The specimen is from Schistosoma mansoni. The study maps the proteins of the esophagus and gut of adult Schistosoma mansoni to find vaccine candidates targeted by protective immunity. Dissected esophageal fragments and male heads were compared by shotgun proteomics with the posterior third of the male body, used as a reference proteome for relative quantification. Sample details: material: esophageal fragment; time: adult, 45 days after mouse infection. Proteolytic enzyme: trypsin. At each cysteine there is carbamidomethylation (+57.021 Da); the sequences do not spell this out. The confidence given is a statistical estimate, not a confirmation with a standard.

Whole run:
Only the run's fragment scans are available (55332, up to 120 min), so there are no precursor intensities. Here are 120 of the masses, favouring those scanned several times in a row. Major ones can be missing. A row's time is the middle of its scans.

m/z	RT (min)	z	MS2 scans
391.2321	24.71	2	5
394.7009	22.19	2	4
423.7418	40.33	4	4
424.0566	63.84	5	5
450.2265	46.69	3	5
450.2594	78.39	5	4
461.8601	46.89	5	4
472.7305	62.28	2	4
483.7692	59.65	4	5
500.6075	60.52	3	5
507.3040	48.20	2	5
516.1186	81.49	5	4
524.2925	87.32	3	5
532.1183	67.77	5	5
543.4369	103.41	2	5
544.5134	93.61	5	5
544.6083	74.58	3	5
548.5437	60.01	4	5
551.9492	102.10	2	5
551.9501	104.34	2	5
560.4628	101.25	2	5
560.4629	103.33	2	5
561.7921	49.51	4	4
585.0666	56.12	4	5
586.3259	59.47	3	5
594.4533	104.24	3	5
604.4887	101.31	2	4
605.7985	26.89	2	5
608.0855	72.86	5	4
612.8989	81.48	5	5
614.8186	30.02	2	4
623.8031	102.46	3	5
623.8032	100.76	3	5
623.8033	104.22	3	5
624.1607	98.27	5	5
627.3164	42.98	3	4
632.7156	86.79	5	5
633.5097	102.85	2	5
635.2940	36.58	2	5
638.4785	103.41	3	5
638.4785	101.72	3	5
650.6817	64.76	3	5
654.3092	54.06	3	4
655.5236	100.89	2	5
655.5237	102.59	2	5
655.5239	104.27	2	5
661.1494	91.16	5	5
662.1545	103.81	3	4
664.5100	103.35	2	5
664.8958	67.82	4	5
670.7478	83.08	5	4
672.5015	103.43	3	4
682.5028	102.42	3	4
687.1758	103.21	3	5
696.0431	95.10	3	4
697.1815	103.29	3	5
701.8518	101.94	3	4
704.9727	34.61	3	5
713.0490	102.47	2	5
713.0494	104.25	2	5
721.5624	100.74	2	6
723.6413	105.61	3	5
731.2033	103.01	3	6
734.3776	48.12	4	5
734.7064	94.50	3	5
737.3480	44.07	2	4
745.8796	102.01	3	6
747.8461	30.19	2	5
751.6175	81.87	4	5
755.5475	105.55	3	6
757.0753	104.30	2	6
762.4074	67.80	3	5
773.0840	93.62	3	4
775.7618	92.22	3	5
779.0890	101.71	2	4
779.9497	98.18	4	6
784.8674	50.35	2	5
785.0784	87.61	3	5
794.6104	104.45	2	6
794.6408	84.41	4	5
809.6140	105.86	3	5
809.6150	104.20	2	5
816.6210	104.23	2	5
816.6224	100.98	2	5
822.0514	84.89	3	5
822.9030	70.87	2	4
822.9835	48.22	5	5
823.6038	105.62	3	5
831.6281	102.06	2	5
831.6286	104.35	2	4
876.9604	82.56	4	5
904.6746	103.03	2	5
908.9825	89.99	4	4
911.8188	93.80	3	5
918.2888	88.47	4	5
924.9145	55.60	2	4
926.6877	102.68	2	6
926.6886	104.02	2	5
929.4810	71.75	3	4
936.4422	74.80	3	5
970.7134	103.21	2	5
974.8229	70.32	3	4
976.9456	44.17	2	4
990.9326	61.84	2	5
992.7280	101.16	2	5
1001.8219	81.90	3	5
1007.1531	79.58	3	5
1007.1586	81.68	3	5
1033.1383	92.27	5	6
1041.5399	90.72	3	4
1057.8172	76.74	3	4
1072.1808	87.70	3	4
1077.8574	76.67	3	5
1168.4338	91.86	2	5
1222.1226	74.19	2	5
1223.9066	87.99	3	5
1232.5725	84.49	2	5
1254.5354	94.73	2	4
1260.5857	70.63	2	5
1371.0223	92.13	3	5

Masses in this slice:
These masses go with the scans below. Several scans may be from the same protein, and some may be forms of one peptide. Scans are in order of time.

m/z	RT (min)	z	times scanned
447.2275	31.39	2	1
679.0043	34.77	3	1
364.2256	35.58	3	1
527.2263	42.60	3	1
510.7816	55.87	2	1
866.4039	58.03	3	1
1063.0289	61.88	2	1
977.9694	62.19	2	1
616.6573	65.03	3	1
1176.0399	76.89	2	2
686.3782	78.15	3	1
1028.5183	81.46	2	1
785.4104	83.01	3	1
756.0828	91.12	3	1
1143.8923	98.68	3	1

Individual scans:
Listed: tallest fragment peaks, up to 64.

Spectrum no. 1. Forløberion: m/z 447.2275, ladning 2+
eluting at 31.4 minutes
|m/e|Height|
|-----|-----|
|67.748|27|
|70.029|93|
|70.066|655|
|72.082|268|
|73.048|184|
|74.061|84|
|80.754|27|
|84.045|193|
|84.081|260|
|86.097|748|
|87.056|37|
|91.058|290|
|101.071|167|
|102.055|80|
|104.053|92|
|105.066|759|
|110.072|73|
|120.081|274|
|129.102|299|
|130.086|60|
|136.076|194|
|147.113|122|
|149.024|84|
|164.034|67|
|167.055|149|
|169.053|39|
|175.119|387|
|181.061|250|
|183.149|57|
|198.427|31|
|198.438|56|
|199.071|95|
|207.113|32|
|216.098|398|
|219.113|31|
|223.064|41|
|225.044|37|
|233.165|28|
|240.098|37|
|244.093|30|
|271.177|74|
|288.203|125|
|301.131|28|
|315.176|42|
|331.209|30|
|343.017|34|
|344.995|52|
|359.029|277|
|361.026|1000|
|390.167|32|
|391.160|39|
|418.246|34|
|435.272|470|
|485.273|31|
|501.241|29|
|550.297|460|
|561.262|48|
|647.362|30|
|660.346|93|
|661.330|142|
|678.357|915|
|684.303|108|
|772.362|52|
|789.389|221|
Interpretation: SQQDFLR [very strong, 99%]
Explained peaks:
678.357  y5
86.097  L/I immonium
435.272  y3
550.297  y4
216.098  b2
175.119  y1
120.081  F immonium
789.389  y6-NH3
84.045  Q-NH3 immonium
101.071  Q immonium
661.330  y5-NH3
288.203  y2
199.071  b2-NH3
660.346  y5-H2O
271.177  y2-NH3
391.160  int(QDF)
418.246  y3-NH3

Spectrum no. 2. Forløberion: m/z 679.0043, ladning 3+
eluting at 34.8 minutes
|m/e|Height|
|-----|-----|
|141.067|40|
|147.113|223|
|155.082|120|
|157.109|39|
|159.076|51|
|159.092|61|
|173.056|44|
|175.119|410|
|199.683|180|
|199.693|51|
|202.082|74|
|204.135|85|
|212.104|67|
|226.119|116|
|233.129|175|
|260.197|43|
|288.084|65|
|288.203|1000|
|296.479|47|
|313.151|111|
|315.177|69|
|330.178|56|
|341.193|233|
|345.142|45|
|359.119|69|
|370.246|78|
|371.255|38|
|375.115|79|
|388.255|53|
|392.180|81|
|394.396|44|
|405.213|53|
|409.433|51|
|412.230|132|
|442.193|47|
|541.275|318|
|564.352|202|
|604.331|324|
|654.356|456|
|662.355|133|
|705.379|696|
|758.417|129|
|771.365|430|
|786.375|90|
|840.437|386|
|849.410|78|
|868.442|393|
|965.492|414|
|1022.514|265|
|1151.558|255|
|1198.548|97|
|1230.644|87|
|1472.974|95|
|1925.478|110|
Interpretation: SNKPNTEIEGPYTSEQLK [very strong, 99%]
Explained peaks:
705.379  y6
771.365  b7
965.492  y8
868.442  y7
604.331  y5
541.275  b5
1022.514  y9
1151.558  y10
147.113  y1
155.082  int(GP)
313.151  b3-NH3
370.246  y3-H2O
202.082  b2
212.104  int(PN)
330.178  b3
388.255  y3
442.193  int(PNTE)
345.142  int(NTE)
260.197  y2

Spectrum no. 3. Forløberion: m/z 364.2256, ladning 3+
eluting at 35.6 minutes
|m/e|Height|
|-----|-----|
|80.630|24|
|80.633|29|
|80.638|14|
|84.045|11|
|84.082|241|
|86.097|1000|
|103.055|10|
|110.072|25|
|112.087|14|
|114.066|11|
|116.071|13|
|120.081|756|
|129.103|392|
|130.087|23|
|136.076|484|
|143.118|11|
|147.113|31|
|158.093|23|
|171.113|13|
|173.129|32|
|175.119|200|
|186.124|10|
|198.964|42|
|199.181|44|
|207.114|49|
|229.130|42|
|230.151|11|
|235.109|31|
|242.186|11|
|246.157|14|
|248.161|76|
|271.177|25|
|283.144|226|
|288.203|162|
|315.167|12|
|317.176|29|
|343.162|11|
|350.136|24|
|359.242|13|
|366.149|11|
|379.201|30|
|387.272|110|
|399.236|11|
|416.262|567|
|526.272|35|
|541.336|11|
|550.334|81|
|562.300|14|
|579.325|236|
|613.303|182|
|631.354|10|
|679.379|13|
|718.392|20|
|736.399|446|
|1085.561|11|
Interpretation: LLKGEYVIR [very strong, 99%]
Explained peaks:
86.097  L/I immonium
136.076  Y immonium
736.399  y6
84.082  K-NH3 immonium
175.119  y1
288.203  y2
387.272  y3
550.334  y4
199.181  a2
271.177  y2-NH3
350.136  int(GEY)
158.093  y1-NH3
718.392  y6-H2O
112.087  R-NH3 immonium
679.379  y5
315.167  int(KGE)
84.045  E-H2O immonium
541.336  b5
242.186  int(LK)
186.124  int(KG)

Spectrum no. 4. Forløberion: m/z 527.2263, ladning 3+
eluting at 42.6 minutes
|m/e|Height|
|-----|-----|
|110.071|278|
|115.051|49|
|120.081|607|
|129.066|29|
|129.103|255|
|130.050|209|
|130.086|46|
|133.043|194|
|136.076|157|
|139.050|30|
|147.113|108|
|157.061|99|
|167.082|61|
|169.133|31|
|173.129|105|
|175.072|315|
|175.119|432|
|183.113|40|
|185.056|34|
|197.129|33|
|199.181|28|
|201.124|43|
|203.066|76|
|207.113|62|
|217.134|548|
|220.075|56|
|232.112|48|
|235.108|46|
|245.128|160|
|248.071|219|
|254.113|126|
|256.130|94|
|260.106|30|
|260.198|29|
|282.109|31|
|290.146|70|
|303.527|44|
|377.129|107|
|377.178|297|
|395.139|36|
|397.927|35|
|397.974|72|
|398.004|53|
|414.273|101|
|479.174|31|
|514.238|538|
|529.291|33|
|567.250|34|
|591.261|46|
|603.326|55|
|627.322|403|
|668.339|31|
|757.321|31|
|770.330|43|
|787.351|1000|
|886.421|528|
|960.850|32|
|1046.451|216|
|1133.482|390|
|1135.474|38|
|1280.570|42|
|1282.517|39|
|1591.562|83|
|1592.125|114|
Interpretation: DSPFSCVCLHSDR [very strong, 99%]
Explained peaks:
787.351  y6
120.081  F immonium
217.134  int(PF-CO)
514.238  y4
886.421  y7
175.119  y1
627.322  y5
1133.482  y9
175.072  a2
377.178  y3
110.071  H immonium
248.071  int(SC)
1046.451  y8
133.043  C(cam) immonium
245.128  int(PF)
377.129  int(FSC-H2O)
203.066  b2
290.146  y2
207.113  int(FS-CO)
220.075  int(SC-CO)
232.112  int(CV-CO)
235.108  int(FS)
591.261  int(PFSCV)
770.330  y6-NH3
395.139  int(FSC)
567.250  y9++
185.056  b2-H2O
282.109  b3-H2O
260.106  int(CV)

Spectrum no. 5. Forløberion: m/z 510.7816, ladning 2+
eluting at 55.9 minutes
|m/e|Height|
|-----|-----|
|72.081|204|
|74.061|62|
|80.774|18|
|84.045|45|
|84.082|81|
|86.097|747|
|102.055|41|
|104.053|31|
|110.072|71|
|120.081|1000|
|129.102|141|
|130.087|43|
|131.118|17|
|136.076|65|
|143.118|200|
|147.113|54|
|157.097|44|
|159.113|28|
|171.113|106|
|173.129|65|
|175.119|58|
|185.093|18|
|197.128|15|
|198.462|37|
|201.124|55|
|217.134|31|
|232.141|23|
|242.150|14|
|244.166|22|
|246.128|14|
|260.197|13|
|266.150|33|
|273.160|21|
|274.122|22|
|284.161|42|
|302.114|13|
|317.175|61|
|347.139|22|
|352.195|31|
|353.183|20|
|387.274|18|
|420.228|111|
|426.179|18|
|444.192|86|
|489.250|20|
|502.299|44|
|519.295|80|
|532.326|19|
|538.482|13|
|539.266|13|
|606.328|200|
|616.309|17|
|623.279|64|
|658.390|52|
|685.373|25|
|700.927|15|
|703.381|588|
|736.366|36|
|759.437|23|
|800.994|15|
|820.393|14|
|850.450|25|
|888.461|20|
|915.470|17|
Interpretation: GLFPSVCLK [very strong, 99%]
Explained peaks:
120.081  F immonium
86.097  L/I immonium
703.381  y6
72.081  V immonium
606.328  y5
143.118  a2
129.102  y1-H2O
420.228  y3
171.113  b2
444.192  int(PSVC)
84.082  K-NH3 immonium
519.295  y4
147.113  y1
157.097  int(PS-CO)
130.087  y1-NH3
284.161  int(PSV)
266.150  int(PSV-H2O)
352.195  y6++
850.450  y7
685.373  y6-H2O
274.122  int(CL)
347.139  int(SVC)
185.093  int(PS)
246.128  int(CL-CO)
260.197  y2

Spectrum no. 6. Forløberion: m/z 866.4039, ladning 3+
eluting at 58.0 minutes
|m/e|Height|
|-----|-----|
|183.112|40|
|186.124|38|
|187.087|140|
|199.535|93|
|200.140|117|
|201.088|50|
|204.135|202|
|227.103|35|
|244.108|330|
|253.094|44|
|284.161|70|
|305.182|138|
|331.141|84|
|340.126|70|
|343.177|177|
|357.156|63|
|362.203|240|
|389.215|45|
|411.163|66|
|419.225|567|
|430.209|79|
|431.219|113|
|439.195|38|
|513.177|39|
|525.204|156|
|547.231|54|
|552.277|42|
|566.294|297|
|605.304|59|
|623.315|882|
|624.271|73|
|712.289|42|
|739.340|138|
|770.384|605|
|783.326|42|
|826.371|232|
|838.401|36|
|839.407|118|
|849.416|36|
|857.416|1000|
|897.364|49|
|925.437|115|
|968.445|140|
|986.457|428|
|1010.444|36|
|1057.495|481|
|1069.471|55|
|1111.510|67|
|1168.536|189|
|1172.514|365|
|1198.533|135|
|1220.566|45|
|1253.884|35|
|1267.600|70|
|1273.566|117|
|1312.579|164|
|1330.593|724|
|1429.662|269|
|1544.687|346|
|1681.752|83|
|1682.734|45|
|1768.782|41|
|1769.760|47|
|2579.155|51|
Interpretation: VGWSTLNASHDVGTDAESFGFGGTGK [very strong, 99%]
Explained peaks:
857.416  y9
623.315  y7
1330.593  y14
770.384  y8
419.225  y5
1057.495  y11
986.457  y10
1172.514  y12
1544.687  y16
244.108  int(GW)
566.294  y6
1429.662  y15
362.203  y4
204.135  y2
1168.536  b11
343.177  b3
1312.579  y14-H2O
968.445  y10-H2O
305.182  y3
839.407  y9-H2O
1273.566  y13
331.141  int(GWS)
1681.752  y17
430.209  b4
1267.600  b12
340.126  int(SHD)
411.163  int(ASHD)
605.304  y7-H2O
201.088  int(AE)
253.094  int(HD)
1768.782  y18
186.124  y2-H2O
439.195  int(SHDV)

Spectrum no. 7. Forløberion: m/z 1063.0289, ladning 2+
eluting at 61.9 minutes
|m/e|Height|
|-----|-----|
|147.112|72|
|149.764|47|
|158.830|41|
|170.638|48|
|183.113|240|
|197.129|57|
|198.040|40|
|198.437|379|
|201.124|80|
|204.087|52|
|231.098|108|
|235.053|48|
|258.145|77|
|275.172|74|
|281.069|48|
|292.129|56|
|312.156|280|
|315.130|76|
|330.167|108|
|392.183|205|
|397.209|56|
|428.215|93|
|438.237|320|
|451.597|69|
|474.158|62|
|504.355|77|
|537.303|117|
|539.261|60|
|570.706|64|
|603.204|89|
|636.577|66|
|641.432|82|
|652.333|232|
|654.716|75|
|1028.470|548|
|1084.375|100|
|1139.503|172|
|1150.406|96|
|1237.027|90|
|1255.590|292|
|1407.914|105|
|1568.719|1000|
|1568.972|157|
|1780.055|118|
Interpretation: VTELADQLVQGGDFDVYQK [very strong, 99%]
Explained peaks:
1028.470  y9
438.237  y3
1255.590  y11
312.156  b3-H2O
183.113  b2-H2O
652.333  y5
1139.503  y10-NH3
537.303  y4
330.167  b3
231.098  int(TE)
428.215  int(LADQ)
201.124  b2
258.145  y2-NH3
315.130  int(ADQ)
275.172  y2
147.112  y1
292.129  int(YQ)

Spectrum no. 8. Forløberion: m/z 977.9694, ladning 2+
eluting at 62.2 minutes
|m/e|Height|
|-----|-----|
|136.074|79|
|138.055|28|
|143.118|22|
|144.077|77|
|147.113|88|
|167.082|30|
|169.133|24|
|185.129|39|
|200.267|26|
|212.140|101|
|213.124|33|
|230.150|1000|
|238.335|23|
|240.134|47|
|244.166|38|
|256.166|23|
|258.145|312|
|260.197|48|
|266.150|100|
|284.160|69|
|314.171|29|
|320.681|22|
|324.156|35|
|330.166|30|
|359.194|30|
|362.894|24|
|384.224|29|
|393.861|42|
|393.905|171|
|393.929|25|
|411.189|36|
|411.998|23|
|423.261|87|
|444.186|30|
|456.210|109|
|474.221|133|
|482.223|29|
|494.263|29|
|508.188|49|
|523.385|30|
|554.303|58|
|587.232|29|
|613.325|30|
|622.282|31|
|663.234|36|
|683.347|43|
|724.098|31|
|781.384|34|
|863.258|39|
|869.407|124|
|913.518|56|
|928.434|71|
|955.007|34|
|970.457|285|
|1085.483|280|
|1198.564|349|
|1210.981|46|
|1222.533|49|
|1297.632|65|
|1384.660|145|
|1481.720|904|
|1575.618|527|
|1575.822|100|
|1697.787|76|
Interpretation: no peptide assigned

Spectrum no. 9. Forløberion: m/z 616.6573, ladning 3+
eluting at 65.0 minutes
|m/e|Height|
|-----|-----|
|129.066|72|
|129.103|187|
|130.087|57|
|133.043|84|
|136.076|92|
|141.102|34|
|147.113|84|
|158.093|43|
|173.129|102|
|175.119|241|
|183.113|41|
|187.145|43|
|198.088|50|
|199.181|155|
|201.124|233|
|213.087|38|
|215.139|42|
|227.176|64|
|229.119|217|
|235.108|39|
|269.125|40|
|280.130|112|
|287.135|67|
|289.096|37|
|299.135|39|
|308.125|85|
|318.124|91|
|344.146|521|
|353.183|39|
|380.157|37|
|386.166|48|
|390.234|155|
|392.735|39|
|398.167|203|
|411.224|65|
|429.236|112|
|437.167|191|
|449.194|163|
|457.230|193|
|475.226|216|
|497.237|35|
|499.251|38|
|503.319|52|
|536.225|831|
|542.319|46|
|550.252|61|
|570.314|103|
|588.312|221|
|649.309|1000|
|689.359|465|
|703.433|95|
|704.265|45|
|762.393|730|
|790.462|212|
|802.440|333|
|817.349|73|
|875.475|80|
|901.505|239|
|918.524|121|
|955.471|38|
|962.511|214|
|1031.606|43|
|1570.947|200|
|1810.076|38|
Interpretation: LDDLISTQSLLLSNCR [very strong, 99%]
Explained peaks:
649.309  y5
536.225  y4
762.393  y6
344.146  b3
175.119  y1
201.124  a2
229.119  b2
962.511  y8
457.230  b4
449.194  y3
199.181  int(LI-CO)
429.236  y7-H2O++
570.314  b5
318.124  y2-NH3
133.043  C(cam) immonium
875.475  y7
227.176  int(LI)
542.319  a5
158.093  y1-NH3
955.471  b9-H2O

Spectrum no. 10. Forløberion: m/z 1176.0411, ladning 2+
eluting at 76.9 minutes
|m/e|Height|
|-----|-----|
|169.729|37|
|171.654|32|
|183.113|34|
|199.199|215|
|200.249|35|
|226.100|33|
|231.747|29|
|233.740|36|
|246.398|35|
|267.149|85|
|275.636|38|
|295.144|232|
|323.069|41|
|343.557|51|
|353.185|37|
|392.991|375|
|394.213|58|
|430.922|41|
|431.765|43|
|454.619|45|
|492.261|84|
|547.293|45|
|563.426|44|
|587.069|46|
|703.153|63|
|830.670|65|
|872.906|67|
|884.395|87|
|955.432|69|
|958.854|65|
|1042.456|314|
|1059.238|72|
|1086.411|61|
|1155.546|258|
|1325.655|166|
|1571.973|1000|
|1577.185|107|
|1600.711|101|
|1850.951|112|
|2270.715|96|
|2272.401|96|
Interpretation: FFVLDECDGLLSAGYGDMVSR [strong, 90%]
Explained peaks:
1042.456  y10
1155.546  y11
295.144  b2
1325.655  y13
1600.711  y15
884.395  y8
267.149  a2
492.261  y4
955.432  y9
394.213  b3

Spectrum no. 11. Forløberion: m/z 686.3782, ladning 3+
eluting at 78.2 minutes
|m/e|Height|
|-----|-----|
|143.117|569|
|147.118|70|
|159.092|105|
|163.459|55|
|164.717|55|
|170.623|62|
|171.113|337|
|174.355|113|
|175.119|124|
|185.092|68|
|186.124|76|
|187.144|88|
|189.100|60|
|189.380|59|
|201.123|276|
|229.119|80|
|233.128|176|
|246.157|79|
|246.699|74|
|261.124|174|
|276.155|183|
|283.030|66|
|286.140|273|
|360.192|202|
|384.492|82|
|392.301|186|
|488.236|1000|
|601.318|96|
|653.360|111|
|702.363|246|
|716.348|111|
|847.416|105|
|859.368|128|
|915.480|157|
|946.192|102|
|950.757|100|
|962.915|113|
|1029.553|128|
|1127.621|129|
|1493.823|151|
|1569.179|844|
Interpretation: GIDITGLPYVINVTLPDEK [very strong, 99%]
Explained peaks:
488.236  y4
143.117  a2
171.113  b2
201.123  int(VT)
286.140  b3
702.363  y6
360.192  int(PYV)
276.155  y2
233.128  int(PY-CO)
261.124  int(PY)
915.480  y8
1127.621  y10
1029.553  b10
601.318  y5
229.119  int(ID)

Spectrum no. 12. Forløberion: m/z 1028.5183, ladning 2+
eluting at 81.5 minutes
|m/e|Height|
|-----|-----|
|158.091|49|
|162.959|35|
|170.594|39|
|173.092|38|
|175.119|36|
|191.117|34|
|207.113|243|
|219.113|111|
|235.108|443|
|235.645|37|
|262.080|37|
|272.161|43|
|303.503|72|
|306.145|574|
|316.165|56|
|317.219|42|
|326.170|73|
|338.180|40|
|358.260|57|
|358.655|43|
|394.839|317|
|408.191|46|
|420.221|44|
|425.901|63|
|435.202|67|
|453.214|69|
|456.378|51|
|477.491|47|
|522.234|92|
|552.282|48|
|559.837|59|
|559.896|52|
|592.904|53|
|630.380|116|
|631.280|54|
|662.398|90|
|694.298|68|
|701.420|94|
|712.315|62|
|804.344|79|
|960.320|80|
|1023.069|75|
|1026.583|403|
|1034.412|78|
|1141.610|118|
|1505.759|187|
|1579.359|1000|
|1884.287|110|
Interpretation: SFAFVSFEDPEVAAELLGK [very strong, 99%]
Explained peaks:
306.145  b3
235.108  b2
1026.583  y10
207.113  a2
1141.610  y11
630.380  y6
701.420  y7
326.170  int(PEV)
453.214  b4
435.202  b4-H2O
552.282  b5
317.219  y3

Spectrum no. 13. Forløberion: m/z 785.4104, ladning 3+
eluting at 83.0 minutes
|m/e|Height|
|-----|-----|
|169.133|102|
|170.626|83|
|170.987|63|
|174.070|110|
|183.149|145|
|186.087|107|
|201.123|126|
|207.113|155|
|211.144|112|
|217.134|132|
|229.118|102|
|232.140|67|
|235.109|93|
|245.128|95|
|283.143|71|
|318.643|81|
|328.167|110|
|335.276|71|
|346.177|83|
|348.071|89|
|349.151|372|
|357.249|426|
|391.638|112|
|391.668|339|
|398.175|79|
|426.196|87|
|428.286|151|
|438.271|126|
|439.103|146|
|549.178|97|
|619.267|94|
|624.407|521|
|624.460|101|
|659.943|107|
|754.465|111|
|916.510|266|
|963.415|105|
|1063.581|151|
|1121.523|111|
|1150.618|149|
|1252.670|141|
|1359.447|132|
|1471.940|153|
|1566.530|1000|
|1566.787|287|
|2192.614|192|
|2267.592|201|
Interpretation: unassigned
A peptide near this m/z would explain some peaks: NAYVDLALPFTSFYEPVAPIK/3 at m/z 785.75, with b2 186.087, b3 349.151, y3 357.249, y4 428.286, y6 624.407, y8 916.510, y9 1063.581, y10 1150.618

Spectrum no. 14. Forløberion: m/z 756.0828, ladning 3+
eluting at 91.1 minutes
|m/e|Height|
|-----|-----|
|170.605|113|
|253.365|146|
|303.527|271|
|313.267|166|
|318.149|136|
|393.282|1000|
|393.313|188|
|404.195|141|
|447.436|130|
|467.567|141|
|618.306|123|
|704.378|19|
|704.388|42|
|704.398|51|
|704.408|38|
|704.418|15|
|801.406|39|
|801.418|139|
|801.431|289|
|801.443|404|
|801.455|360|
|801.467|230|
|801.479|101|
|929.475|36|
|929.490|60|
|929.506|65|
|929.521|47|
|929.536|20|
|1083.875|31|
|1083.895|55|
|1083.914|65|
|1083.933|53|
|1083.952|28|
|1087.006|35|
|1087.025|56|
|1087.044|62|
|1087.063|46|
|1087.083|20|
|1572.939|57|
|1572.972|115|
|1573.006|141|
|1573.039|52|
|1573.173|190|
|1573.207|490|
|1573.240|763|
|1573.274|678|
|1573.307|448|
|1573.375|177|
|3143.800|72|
Interpretation: LTLYQELLSYLQPSETVLR [weak, 60%]
Explained peaks:
801.443  y7
929.506  y8
704.398  y6

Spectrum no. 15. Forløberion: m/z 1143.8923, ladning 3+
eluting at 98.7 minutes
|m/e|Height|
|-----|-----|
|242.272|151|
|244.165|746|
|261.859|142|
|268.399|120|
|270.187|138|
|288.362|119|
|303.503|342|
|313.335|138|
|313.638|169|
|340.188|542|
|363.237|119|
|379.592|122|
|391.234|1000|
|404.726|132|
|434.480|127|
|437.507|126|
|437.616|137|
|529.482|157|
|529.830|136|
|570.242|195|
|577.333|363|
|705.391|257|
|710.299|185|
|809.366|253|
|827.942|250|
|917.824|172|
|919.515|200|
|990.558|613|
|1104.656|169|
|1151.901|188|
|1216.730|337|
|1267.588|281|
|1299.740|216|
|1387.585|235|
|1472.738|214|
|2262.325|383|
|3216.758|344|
Interpretation: VCEDDNESPIEVPIEDDGTVLLATLQSVFPK [strong, 90%]
Explained peaks:
391.234  y3
244.165  y2
990.558  y9
340.188  int(PIE)
577.333  y5
1216.730  y11
705.391  y6
919.515  y8
570.242  int(PIEDD)

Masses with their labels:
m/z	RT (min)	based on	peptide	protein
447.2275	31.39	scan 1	SQQDFLR	ATP-dependent RNA helicase (A0A3Q0KRM8)
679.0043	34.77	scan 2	SNKPNTEIEGPYTSEQLK	GYF domain-containing protein (A0A3Q0KJR8)
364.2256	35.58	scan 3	LLKGEYVIR	ATP-dependent RNA helicase (A0A3Q0KRM8)
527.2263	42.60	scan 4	DSPFSCVCLHSDR	ATP-dependent RNA helicase (A0A3Q0KRM8)
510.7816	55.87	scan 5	GLFPSVCLK	ATP-dependent RNA helicase (A0A3Q0KRM8)
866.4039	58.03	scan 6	VGWSTLNASHDVGTDAESFGFGGTGK	ATP-dependent RNA helicase (A0A3Q0KRM8)
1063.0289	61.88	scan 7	VTELADQLVQGGDFDVYQK	GYF domain-containing protein (A0A3Q0KJR8)
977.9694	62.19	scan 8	unknown	-
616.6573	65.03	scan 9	LDDLISTQSLLLSNCR	ATP-dependent RNA helicase (A0A3Q0KRM8)
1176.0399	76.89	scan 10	FFVLDECDGLLSAGYGDMVSR	ATP-dependent RNA helicase (A0A3Q0KRM8)
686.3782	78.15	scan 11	GIDITGLPYVINVTLPDEK	ATP-dependent RNA helicase (A0A3Q0KRM8)
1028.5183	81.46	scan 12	SFAFVSFEDPEVAAELLGK	Tar DNA-binding protein, putative (G4LY23)
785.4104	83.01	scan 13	unknown	-
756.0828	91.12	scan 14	LTLYQELLSYLQPSETVLR (uncertain)	GYF domain-containing protein (A0A3Q0KJR8), if the peptide is right
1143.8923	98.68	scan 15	VCEDDNESPIEVPIEDDGTVLLATLQSVFPK	Tar DNA-binding protein, putative (G4LY23)

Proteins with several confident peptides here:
- Scans 1, 3, 4, 5, 6, 9, 10 and 11: 8 peptides of ATP-dependent RNA helicase (A0A3Q0KRM8). These scans cover residues 149-174, 228-236, 352-388, 495-503, 541-553, 582-600 and 727-733 of its 742 residues.
- Scans 2 and 7: 2 peptides of GYF domain-containing protein (A0A3Q0KJR8). These scans cover residues 196-214 and 280-297 of its 335 residues. Scan 14 may belong here too.
- Scans 12 and 15: 2 peptides of Tar DNA-binding protein, putative (G4LY23). These scans cover residues 9-39 and 230-248 of its 344 residues.